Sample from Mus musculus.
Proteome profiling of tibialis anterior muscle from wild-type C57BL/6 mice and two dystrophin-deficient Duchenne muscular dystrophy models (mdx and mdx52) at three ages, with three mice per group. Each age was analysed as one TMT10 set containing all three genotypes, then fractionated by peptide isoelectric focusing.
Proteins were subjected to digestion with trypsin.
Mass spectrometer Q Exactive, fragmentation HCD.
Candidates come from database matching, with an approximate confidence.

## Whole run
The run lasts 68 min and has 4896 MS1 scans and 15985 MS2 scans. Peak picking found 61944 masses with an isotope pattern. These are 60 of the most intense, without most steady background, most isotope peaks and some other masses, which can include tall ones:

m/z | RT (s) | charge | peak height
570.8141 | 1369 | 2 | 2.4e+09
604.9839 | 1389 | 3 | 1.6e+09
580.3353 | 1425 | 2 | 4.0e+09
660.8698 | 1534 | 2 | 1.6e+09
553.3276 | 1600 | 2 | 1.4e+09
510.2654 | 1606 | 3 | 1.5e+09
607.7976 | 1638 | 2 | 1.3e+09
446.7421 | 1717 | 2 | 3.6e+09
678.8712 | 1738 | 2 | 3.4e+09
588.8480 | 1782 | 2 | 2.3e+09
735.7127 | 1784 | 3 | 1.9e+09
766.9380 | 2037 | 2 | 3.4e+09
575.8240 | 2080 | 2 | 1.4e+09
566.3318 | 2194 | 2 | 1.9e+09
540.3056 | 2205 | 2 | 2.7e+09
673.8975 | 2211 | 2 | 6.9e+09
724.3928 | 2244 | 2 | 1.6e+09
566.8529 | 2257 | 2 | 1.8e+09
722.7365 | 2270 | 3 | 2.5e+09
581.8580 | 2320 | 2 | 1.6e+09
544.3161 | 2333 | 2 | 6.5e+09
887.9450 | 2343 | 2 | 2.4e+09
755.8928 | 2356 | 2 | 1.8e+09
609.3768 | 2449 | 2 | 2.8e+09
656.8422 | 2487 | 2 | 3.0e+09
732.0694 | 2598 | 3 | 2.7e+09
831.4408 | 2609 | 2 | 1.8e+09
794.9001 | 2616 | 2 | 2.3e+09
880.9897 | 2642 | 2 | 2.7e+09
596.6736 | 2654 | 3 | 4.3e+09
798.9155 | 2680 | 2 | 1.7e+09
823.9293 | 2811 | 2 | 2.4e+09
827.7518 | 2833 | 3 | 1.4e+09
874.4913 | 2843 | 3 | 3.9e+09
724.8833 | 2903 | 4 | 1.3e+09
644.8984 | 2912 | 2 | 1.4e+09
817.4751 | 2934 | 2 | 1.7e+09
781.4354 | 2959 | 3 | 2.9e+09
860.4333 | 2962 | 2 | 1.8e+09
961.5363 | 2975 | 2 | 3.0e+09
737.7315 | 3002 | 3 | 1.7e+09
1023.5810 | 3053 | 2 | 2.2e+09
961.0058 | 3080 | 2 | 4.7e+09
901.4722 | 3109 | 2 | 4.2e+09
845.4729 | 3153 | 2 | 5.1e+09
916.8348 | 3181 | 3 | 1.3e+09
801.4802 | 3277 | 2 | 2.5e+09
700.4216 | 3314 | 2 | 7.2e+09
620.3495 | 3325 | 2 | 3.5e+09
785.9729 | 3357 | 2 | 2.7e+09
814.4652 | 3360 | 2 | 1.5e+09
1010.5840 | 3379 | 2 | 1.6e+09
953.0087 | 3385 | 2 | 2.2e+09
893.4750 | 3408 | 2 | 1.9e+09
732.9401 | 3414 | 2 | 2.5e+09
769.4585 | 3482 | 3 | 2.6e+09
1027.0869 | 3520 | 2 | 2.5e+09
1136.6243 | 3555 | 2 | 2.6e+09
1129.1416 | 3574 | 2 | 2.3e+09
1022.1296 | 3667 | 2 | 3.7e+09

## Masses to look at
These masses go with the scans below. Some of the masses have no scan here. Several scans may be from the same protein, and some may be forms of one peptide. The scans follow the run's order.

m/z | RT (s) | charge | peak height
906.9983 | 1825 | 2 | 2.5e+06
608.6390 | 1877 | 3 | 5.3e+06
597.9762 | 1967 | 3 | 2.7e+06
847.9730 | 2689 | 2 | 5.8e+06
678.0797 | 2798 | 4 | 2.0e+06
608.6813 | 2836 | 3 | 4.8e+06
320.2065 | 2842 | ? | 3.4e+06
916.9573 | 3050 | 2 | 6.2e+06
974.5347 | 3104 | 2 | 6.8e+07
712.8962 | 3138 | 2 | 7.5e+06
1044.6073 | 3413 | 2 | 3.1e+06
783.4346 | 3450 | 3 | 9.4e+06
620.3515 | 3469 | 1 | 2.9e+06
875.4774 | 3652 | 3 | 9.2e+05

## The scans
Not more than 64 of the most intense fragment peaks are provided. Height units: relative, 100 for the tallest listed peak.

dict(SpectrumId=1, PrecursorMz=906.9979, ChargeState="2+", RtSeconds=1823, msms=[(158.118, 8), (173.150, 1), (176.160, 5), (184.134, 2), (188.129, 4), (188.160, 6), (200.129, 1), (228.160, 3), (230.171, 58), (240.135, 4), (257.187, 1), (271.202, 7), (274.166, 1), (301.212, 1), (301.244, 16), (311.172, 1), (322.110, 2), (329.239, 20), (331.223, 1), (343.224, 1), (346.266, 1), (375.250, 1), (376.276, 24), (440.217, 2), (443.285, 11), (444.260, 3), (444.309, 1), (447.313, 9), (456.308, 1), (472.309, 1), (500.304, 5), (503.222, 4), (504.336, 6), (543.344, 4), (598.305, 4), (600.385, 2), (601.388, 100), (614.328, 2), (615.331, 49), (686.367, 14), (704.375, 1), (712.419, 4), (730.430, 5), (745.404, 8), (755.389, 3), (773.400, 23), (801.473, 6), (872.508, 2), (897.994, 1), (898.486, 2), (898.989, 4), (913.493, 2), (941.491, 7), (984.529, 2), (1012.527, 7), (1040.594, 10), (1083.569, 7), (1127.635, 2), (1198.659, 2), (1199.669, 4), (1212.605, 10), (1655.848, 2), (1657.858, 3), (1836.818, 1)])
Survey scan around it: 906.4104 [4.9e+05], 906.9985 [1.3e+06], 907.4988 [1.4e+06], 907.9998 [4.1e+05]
First choice: [TMT6plex]-VNGDASPAAAEPGAK[TMT6plex], 0.99
From: Myristoylated alanine-rich C-kinase substrate (Marcks, P26645)
Peak annotations: 230.171: cleaved tag | 240.135: PAA internal | 301.244: a1 | 311.172: PAAA internal | 329.239: b1 | 376.276: y1 | 440.217: PAAAE internal | 443.285: b2 | 447.313: y2 | 472.309: a3 | 500.304: b3 | 504.336: y3 | 598.305: b4-NH3 | 601.388: y4 | 615.331: b4 | 686.367: b5 | 712.419: y5-H2O | 730.430: y5 | 745.404: a6 | 755.389: b6-H2O | 773.400: b6 | 801.473: y6 | 872.508: y7 | 897.994: p-H2O 2+ | 898.486: p-NH3 2+ | 913.493: a8 | 941.491: b8 | 984.529: a9 | 1012.527: b9 | 1040.594: y9 | 1083.569: b10 | 1127.635: y10 | 1198.659: y11 | 1212.605: b11

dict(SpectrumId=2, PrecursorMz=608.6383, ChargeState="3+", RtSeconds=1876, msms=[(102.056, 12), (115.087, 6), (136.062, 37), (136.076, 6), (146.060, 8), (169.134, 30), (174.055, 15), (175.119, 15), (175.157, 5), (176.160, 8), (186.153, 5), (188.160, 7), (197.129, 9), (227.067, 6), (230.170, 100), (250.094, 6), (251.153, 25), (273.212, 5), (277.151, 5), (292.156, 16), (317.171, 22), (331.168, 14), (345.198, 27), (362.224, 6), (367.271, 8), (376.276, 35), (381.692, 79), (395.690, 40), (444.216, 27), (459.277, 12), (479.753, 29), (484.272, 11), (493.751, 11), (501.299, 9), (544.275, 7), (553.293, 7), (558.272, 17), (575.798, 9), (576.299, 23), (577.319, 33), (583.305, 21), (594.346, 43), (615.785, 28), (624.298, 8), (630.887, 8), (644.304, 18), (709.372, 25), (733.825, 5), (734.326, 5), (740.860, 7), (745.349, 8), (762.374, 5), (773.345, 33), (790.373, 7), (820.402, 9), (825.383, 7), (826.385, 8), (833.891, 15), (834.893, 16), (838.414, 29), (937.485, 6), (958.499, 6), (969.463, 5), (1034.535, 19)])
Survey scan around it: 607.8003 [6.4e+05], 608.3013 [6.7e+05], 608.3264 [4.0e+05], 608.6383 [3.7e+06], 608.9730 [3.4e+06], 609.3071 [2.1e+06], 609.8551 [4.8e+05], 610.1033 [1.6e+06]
First choice: [TMT6plex]-DRC[Carbamidomethyl]EPVEDW[Dioxidation]K[TMT6plex], 0.90
From: F-box only protein 6 (Fbxo6, Q9QZN4)
Peak annotations: 102.056: immonium E | 169.134: PV-CO internal | 197.129: PV internal | 230.170: cleaved tag | 251.153: b2 2+ | 331.168: b3 2+ | 345.198: b1 | 376.276: y1 | 395.690: b4 2+ | 444.216: b5 2+ | 484.272: b2-NH3 | 493.751: b6 2+ | 501.299: b2 | 558.272: b7 2+ | 577.319: y2-NH3 | 594.346: y2 | 615.785: b8 2+ | 644.304: b3-NH3 | 709.372: y3 | 762.374: a4 | 773.345: b4-NH3 | 790.373: b4 | 820.402: y4-H2O | 838.414: y4 | 937.485: y5 | 969.463: b6-NH3 | 1034.535: y6

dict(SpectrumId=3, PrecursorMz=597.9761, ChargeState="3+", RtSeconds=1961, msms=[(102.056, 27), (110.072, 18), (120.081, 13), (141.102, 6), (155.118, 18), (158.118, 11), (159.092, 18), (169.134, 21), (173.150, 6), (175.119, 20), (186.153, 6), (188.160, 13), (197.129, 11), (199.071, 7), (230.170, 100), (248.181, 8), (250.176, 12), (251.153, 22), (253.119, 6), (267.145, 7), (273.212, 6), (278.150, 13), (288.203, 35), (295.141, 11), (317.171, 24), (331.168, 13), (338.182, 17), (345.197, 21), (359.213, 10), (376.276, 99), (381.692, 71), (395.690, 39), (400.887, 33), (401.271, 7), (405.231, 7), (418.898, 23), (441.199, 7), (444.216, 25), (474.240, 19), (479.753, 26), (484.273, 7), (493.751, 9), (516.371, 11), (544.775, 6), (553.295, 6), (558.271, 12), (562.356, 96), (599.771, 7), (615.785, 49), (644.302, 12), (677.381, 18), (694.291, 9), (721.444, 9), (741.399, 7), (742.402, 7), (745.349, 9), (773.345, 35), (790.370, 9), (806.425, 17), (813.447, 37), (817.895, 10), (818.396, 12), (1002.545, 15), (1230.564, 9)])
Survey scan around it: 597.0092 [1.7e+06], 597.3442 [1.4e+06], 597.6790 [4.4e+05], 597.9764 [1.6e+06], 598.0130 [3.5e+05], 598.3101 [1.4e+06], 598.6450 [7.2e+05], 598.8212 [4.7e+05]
Relative to scan 2, the neutral mass is about 31.99 Da lighter. The peaks in common include that scan's b3 2+, b4, b4 2+, b5 2+, b6 2+, b7 2+, b8 2+ and y1. Shifted by that mass: that scan's y2 to 562.356, y3 to 677.381, y4 to 806.425, y6 to 1002.545.
First choice: [TMT6plex]-DRC[Carbamidomethyl]EPVEDWK[TMT6plex], 0.99
From: F-box only protein 6 (Fbxo6, Q9QZN4)
Peak annotations: 102.056: immonium E | 159.092: immonium W | 169.134: PV-CO internal | 197.129: PV internal | 230.170: cleaved tag | 251.153: b2 2+ | 331.168: b3 2+ | 345.197: b1 | 376.276: y1 | 395.690: b4 2+ | 441.199: PVED internal | 444.216: b5 2+ | 484.273: b2-NH3 | 493.751: b6 2+ | 558.271: b7 2+ | 562.356: y2 | 615.785: b8 2+ | 644.302: b3-NH3 | 677.381: y3 | 773.345: b4-NH3 | 790.370: b4 | 806.425: y4 | 1002.545: y6 | 1230.564: b8

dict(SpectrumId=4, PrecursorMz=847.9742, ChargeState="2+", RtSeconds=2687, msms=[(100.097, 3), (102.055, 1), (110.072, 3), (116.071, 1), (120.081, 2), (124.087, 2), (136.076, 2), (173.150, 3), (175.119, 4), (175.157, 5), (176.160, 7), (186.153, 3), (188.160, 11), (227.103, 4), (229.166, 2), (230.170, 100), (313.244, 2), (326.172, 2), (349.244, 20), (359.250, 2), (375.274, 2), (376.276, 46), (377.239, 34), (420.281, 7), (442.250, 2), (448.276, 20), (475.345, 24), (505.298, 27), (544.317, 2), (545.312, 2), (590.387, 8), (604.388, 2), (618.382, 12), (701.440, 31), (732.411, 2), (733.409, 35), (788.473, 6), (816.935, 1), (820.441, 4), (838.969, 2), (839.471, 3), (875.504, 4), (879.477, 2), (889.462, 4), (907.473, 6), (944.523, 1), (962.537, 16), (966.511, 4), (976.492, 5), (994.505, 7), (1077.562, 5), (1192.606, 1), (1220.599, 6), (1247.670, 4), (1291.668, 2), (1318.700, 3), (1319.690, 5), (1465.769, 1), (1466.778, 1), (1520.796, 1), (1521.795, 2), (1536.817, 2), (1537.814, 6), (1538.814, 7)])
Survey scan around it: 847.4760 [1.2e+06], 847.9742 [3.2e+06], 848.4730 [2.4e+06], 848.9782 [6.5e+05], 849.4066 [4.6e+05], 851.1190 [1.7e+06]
First choice: [TMT6plex]-FAGIDSSSPEVK[TMT6plex], 0.99
From: Poly(rC)-binding protein 1 (Pcbp1, P60335)
Peak annotations: 102.055: immonium E | 120.081: immonium F | 227.103: PE internal | 230.170: cleaved tag | 326.172: PEV internal | 349.244: a1 | 359.250: y1-NH3 | 376.276: y1 | 377.239: b1 | 420.281: a2 | 448.276: b2 | 475.345: y2 | 505.298: b3 | 590.387: a4 | 604.388: y3 | 618.382: b4 | 701.440: y4 | 733.409: b5 | 788.473: y5 | 820.441: b6 | 838.969: p-H2O 2+ | 839.471: p-H2O 2+ M+1 | 875.504: y6 | 879.477: a7 | 889.462: b7-H2O | 907.473: b7 | 944.523: y7-H2O | 962.537: y7 | 966.511: a8 | 976.492: b8-H2O | 994.505: b8 | 1077.562: y8 | 1192.606: a10 | 1220.599: b10 | 1247.670: y10 | 1318.700: y11

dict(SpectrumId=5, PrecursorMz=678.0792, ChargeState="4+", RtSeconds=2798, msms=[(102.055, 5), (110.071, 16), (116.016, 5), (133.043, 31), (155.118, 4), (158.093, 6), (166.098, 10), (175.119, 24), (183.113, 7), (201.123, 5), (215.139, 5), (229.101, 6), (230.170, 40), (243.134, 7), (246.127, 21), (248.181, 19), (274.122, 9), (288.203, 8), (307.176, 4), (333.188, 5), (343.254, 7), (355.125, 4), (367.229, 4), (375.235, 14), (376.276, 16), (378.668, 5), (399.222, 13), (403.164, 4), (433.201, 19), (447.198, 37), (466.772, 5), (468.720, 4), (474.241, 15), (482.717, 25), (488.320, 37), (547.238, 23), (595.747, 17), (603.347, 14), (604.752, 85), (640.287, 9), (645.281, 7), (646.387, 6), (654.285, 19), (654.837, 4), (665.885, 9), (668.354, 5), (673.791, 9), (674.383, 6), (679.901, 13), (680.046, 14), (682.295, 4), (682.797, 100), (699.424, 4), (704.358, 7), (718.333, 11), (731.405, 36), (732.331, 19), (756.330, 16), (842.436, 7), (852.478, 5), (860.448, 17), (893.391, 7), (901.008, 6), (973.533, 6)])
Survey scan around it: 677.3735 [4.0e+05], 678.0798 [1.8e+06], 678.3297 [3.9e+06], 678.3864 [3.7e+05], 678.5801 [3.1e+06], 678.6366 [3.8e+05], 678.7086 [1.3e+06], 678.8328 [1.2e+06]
First choice: [TMT6plex]-HNC[Carbamidomethyl]DHAEDVGVIC[Carbamidomethyl]LEGADLSLR, 0.99
From: Scavenger receptor cysteine-rich type 1 protein M130 (Cd163, Q2VLH6)
Peak annotations: 102.055: immonium E | 110.071: immonium H | 133.043: immonium C(cam) | 158.093: y1-NH3 | 175.119: y1 | 183.113: LS-H2O internal | 201.123: LS internal | 215.139: LE-CO internal | 230.170: cleaved tag | 243.134: LE internal | 246.127: IC[Carbamidomethyl]-CO internal | 274.122: IC[Carbamidomethyl] internal | 288.203: y2 | 367.229: b1 | 375.235: y3 | 378.668: b4 2+ | 403.164: C[Carbamidomethyl]LE internal | 447.198: b5 2+ | 482.717: b6 2+ | 488.320: y4 | 547.238: b7 2+ | 595.747: b8-H2O 2+ | 603.347: y5 | 604.752: b8 2+ | 645.281: b9-H2O 2+ | 654.285: b9 2+ | 673.791: b10-H2O 2+ | 674.383: y6 | 682.797: b10 2+ | 731.405: y7 | 732.331: b11 2+ | 756.330: b4 | 842.436: y8-H2O | 860.448: y8 | 893.391: b5 | 973.533: y9

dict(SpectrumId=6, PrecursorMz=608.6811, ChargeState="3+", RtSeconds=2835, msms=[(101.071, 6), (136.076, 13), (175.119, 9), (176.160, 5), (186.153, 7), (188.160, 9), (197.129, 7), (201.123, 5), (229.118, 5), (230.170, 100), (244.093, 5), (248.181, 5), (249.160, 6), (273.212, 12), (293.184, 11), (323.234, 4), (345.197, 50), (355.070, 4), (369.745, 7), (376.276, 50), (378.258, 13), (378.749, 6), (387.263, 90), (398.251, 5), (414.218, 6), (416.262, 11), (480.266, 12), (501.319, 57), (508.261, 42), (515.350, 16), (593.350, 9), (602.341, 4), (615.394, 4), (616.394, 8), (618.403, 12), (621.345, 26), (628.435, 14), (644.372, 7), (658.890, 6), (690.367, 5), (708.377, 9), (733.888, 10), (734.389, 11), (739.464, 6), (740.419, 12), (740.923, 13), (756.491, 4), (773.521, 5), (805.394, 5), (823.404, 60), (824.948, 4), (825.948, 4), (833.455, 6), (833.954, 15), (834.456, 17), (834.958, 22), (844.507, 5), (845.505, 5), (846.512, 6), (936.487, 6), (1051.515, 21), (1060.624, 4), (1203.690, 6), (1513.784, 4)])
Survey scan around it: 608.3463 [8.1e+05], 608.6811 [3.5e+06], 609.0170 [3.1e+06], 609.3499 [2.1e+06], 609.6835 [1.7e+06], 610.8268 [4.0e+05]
First choice: [TMT6plex]-DYISDLDQLRK[TMT6plex], 0.99
From: Glycogen phosphorylase, muscle form (Pygm, Q9WUB3)
Peak annotations: 101.071: immonium Q | 136.076: immonium Y | 201.123: IS internal | 229.118: DL internal | 230.170: cleaved tag | 244.093: DQ internal | 323.234: y3 2+ | 345.197: b1 | 376.276: y1 | 378.749: y4-NH3 2+ | 387.263: y4 2+ | 398.251: QLR internal | 480.266: a2 | 501.319: y6 2+ | 508.261: b2 | 515.350: y2-NH3 | 593.350: a3 | 621.345: b3 | 628.435: y3-NH3 | 658.890: y9 2+ | 690.367: b4-H2O | 708.377: b4 | 740.419: y10 2+ | 740.923: y10 2+ M+1 | 756.491: y4-NH3 | 773.521: y4 | 805.394: b5-H2O | 823.404: b5 | 936.487: b6 | 1051.515: b7 | 1203.690: y8

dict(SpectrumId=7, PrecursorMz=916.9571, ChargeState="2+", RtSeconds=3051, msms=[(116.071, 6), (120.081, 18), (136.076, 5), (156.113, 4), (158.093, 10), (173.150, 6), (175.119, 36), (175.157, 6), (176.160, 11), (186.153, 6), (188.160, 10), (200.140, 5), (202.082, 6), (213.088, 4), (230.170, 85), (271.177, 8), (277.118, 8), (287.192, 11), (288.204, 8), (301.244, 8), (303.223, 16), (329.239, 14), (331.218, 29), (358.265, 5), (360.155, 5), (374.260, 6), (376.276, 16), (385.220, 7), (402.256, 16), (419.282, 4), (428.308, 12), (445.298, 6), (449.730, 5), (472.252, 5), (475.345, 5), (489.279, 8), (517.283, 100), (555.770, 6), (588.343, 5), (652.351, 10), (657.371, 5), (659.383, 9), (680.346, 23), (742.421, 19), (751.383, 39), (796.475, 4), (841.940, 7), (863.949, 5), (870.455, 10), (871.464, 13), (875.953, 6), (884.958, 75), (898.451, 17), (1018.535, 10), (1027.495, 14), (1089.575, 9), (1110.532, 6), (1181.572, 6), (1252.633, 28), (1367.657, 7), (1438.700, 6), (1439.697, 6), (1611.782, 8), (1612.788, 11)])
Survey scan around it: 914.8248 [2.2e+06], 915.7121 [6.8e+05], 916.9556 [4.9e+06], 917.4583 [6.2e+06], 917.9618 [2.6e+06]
First choice: [TMT6plex]-TADYAFEM[Oxidation]AVSNIR, 0.99
From: Hydroxyacid-oxoacid transhydrogenase, mitochondrial (Adhfe1, Q8R0N6)
Peak annotations: 120.081: immonium F | 136.076: immonium Y | 158.093: y1-NH3 | 175.119: y1 | 202.082: SN internal | 230.170: cleaved tag | 271.177: y2-NH3 | 277.118: FE internal | 288.204: y2 | 303.223: a1 | 331.218: b1 | 374.260: a2 | 385.220: y3-NH3 | 402.256: b2 | 472.252: y4-NH3 | 489.279: y4 | 517.283: b3 | 588.343: y5 | 652.351: a4 | 659.383: y6 | 680.346: b4 | 742.421: y7-CH4SO | 751.383: b5 | 870.455: a6 | 871.464: y8-CH4SO | 884.958: p-CH4SO 2+ | 898.451: b6 | 1018.535: y9-CH4SO | 1027.495: b7 | 1089.575: y10-CH4SO | 1110.532: b8-CH4SO | 1181.572: b9-CH4SO | 1252.633: y11-CH4SO | 1367.657: y12-CH4SO | 1438.700: y13-CH4SO | 1439.697: y13-CH4SO M+1

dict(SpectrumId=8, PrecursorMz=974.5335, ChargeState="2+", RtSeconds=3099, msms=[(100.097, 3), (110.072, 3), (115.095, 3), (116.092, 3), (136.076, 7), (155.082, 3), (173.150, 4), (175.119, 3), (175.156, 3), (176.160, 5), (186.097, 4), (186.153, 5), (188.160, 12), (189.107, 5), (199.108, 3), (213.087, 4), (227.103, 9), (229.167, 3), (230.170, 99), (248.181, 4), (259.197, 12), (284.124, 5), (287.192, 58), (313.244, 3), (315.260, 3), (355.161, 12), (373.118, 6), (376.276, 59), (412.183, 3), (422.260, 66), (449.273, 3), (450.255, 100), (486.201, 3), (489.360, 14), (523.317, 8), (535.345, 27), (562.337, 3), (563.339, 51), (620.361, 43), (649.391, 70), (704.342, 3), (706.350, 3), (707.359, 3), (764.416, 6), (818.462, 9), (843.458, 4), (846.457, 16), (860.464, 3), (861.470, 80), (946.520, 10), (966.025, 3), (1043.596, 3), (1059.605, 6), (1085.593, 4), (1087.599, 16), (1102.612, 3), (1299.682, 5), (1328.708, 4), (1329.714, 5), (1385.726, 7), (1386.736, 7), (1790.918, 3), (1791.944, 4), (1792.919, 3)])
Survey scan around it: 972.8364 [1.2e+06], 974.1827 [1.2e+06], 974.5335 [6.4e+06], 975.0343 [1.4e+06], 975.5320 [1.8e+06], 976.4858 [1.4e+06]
First choice: [TMT6plex]-GYLGPEQLPDC[Carbamidomethyl]LK[TMT6plex], 0.99
From: Malate dehydrogenase, mitochondrial (Mdh2, P08249)
Peak annotations: 136.076: immonium Y | 155.082: GP internal | 199.108: PE-CO internal | 213.087: PD internal | 227.103: PE internal | 230.170: cleaved tag | 259.197: a1 | 284.124: GPE internal | 287.192: b1 | 355.161: PEQ internal | 373.118: PDC[Carbamidomethyl] internal | 376.276: y1 | 412.183: GPEQ internal | 422.260: a2 | 450.255: b2 | 486.201: LPDC[Carbamidomethyl] internal | 489.360: y2 | 535.345: a3 | 563.339: b3 | 620.361: b4 | 649.391: y3 | 764.416: y4 | 818.462: a6 | 843.458: y5-H2O | 846.457: b6 | 861.470: y5 | 966.025: p-NH3 2+ | 1059.605: a8 | 1085.593: y7-NH3 | 1087.599: b8 | 1102.612: y7 | 1299.682: b10 | 1328.708: y9 | 1329.714: y9 M+1 | 1385.726: y10 | 1386.736: y10 M+1

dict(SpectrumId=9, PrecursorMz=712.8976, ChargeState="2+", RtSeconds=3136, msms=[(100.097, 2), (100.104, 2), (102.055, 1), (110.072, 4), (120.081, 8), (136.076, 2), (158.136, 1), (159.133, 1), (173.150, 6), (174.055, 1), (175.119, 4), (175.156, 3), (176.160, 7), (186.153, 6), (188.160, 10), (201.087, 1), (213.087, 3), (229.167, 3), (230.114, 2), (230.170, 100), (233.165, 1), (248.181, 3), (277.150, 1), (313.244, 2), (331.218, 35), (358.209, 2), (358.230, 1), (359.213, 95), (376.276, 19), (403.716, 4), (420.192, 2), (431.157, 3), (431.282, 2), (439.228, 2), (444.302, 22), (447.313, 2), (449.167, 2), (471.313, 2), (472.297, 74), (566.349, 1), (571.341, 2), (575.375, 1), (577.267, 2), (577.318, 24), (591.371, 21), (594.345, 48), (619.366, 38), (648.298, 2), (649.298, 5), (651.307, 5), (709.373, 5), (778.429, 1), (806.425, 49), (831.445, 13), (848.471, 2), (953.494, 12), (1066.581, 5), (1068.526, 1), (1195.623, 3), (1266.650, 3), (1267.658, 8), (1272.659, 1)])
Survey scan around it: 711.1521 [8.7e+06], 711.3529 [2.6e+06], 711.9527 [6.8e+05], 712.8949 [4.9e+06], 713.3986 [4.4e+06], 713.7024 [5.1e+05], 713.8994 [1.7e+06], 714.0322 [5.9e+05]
First choice: [TMT6plex]-ELFPDW[Dioxidation]K[TMT6plex], 0.90
From: Electron transfer flavoprotein-ubiquinone oxidoreductase, mitochondrial (Etfdh, Q921G7)
Peak annotations: 102.055: immonium E | 120.081: immonium F | 213.087: PD internal | 230.170: cleaved tag | 331.218: a1 | 359.213: b1 | 376.276: y1 | 403.716: y4 2+ | 431.157: PDW[Dioxidation] internal | 444.302: a2 | 472.297: b2 | 577.318: y2-NH3 | 591.371: a3 | 594.345: y2 | 619.366: b3 | 709.373: y3 | 806.425: y4 | 831.445: b5 | 953.494: y5 | 1066.581: y6

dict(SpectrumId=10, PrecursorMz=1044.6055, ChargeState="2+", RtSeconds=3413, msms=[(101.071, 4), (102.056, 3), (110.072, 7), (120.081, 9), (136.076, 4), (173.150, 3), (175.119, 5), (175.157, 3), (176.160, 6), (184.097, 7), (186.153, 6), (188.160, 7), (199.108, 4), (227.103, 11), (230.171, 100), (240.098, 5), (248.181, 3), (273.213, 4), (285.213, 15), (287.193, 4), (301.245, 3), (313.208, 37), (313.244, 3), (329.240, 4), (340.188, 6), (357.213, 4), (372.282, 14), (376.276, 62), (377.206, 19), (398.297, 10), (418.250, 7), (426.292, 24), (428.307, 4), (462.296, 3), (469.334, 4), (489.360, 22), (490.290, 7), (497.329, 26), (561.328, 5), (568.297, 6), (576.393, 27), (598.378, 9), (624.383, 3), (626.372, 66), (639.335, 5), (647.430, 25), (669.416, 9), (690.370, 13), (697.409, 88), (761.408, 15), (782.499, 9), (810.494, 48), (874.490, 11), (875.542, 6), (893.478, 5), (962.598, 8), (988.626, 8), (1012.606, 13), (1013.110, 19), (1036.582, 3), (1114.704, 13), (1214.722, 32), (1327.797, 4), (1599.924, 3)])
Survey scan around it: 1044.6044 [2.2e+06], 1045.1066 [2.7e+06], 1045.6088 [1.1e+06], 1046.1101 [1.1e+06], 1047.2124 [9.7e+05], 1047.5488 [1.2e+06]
First choice: [TMT6plex]-M[Oxidation]IAEAIPELK[Succinyl]ASIK[TMT6plex], 0.90
From: Malate dehydrogenase, mitochondrial (Mdh2, P08249)
Peak annotations: 102.056: immonium E | 230.171: cleaved tag | 340.188: IPE internal | 376.276: y1 | 377.206: b1 | 426.292: b2-CH4SO | 462.296: a2 | 489.360: y2 | 490.290: b2 | 497.329: b3-CH4SO | 561.328: b3 | 568.297: PELK[Succinyl] internal | 576.393: y3 | 626.372: b4-CH4SO | 639.335: PELK[Succinyl]A internal | 647.430: y4 | 690.370: b4 | 697.409: b5-CH4SO | 761.408: b5 | 810.494: b6-CH4SO | 874.490: b6 | 875.542: y5 | 988.626: y6 | 1012.606: p-CH4SO 2+ | 1013.110: p-CH4SO 2+ M+1 | 1036.582: b8-CH4SO | 1214.722: y8 | 1327.797: y9

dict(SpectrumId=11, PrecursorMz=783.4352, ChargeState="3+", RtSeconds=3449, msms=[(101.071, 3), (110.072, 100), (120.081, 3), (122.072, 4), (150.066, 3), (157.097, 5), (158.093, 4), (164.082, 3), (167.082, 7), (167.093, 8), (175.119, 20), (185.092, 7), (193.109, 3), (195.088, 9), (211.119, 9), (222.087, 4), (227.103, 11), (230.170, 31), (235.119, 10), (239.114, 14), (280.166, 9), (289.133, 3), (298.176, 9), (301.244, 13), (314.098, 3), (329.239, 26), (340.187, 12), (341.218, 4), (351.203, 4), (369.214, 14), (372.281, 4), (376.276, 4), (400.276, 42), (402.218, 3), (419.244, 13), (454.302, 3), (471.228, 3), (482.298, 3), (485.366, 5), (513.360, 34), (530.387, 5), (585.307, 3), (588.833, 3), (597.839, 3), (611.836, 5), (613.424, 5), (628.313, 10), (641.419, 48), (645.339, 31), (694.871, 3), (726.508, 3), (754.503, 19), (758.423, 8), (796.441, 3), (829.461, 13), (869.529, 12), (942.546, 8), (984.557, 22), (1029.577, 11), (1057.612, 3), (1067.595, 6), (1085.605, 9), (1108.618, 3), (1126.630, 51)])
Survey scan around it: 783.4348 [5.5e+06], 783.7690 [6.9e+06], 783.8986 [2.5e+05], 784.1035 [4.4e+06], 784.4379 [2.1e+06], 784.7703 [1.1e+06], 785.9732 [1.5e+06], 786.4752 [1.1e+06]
First choice: [TMT6plex]-VAIQLN[Deamidated]DTHPSLAIPELMR, 0.99
From: Glycogen phosphorylase, muscle form (Pygm, Q9WUB3)
Peak annotations: 101.071: immonium Q | 110.072: immonium H | 157.097: PS-CO internal | 158.093: y1-NH3 | 167.082: PS-H2O internal | 175.119: y1 | 185.092: PS internal | 211.119: TH-CO internal | 227.103: PE internal | 230.170: cleaved tag | 235.119: HP internal | 239.114: TH internal | 280.166: PSL-H2O internal | 289.133: y2-NH3 | 298.176: PSL internal | 301.244: a1 | 329.239: b1 | 340.187: IPE internal | 369.214: PSLA internal | 372.281: a2 | 400.276: b2 | 402.218: y3-NH3 | 419.244: y3 | 471.228: PELM internal | 482.298: PSLAI internal | 485.366: a3 | 513.360: b3 | 611.836: b9 2+ | 613.424: a4 | 628.313: y5-NH3 | 641.419: b4 | 645.339: y5 | 694.871: b11-H2O 2+ | 726.508: a5 | 754.503: b5 | 758.423: y6 | 829.461: y7 | 869.529: b6 | 942.546: y8 | 984.557: b7 | 1029.577: y9 | 1057.612: a8 | 1067.595: b8-H2O | 1085.605: b8 | 1108.618: y10-H2O | 1126.630: y10

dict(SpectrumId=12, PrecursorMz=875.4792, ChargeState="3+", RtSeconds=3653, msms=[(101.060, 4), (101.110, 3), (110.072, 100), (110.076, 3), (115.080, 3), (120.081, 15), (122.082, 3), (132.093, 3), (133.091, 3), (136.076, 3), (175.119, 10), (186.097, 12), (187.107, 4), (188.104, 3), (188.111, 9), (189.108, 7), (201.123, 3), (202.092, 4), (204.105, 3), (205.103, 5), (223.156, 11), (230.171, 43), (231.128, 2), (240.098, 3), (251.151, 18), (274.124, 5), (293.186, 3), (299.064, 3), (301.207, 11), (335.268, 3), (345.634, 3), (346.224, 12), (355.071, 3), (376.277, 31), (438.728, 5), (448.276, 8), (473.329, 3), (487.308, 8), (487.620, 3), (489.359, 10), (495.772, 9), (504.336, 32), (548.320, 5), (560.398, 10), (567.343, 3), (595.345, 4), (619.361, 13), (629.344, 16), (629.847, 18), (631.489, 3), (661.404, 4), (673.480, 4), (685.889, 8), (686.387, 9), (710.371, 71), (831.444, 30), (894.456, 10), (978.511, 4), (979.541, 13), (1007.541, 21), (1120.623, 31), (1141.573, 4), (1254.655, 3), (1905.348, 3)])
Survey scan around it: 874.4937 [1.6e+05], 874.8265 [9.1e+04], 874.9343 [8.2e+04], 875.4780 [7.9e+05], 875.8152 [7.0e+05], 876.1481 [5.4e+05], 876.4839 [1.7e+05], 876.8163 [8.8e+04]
First choice: [TMT6plex]-AFFDPSLLHLLYFPDDQK[TMT6plex], 0.99
From: GPI-anchor transamidase component PIGS (Pigs, Q6PD26)
Peak annotations: 110.072: immonium H | 120.081: immonium F | 136.076: immonium Y | 201.123: SL internal | 223.156: LH-CO internal | 230.171: cleaved tag | 251.151: LH internal | 301.207: b1 | 376.277: y1 | 448.276: b2 | 487.308: y2-NH3 | 504.336: y2 | 548.320: PSLLH internal | 595.345: b3 | 619.361: y3 | 629.344: b9 2+ | 629.847: b9 2+ M+1 | 661.404: PSLLHL internal | 685.889: b10 2+ | 686.387: b10 2+ M+1 | 710.371: b4 | 831.444: y5 | 894.456: b6 | 978.511: y6 | 979.541: a7 | 1007.541: b7 | 1120.623: b8 | 1141.573: y7 | 1254.655: y8

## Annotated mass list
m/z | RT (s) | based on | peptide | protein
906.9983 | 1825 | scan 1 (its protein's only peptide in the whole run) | [TMT6plex]-VNGDASPAAAEPGAK[TMT6plex] | Marcks (rests on one peptide)
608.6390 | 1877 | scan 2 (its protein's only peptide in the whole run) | [TMT6plex]-DRC[Carbamidomethyl]EPVEDW[Dioxidation]K[TMT6plex] | Fbxo6 (rests on one peptide)
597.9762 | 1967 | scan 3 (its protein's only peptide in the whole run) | [TMT6plex]-DRC[Carbamidomethyl]EPVEDWK[TMT6plex] | Fbxo6 (rests on one peptide)
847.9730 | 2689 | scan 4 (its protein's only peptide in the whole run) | [TMT6plex]-FAGIDSSSPEVK[TMT6plex] | Pcbp1 (rests on one peptide)
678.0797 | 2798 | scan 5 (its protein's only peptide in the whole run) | [TMT6plex]-HNC[Carbamidomethyl]DHAEDVGVIC[Carbamidomethyl]LEGADLSLR | Cd163 (rests on one peptide)
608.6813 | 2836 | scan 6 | [TMT6plex]-DYISDLDQLRK[TMT6plex] | Pygm
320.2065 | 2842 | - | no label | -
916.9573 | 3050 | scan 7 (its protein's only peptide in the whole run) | [TMT6plex]-TADYAFEM[Oxidation]AVSNIR | Adhfe1 (rests on one peptide)
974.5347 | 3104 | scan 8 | [TMT6plex]-GYLGPEQLPDC[Carbamidomethyl]LK[TMT6plex] | Mdh2
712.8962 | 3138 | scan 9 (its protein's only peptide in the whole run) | [TMT6plex]-ELFPDW[Dioxidation]K[TMT6plex] | Etfdh (rests on one peptide)
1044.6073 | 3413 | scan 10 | [TMT6plex]-M[Oxidation]IAEAIPELK[Succinyl]ASIK[TMT6plex] | Mdh2
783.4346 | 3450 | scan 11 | [TMT6plex]-VAIQLN[Deamidated]DTHPSLAIPELMR | Pygm
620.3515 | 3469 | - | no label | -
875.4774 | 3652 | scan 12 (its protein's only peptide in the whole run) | [TMT6plex]-AFFDPSLLHLLYFPDDQK[TMT6plex] | Pigs (rests on one peptide)

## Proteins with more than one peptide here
- Scans 6 and 11: 2 peptides of Glycogen phosphorylase, muscle form (Pygm, Q9WUB3). These scans cover residues 334-352 and 511-521 of its 842 residues.
- Scans 8 and 10: 2 peptides of Malate dehydrogenase, mitochondrial (Mdh2, P08249). These scans cover residues 79-91 and 315-328 of its 338 residues.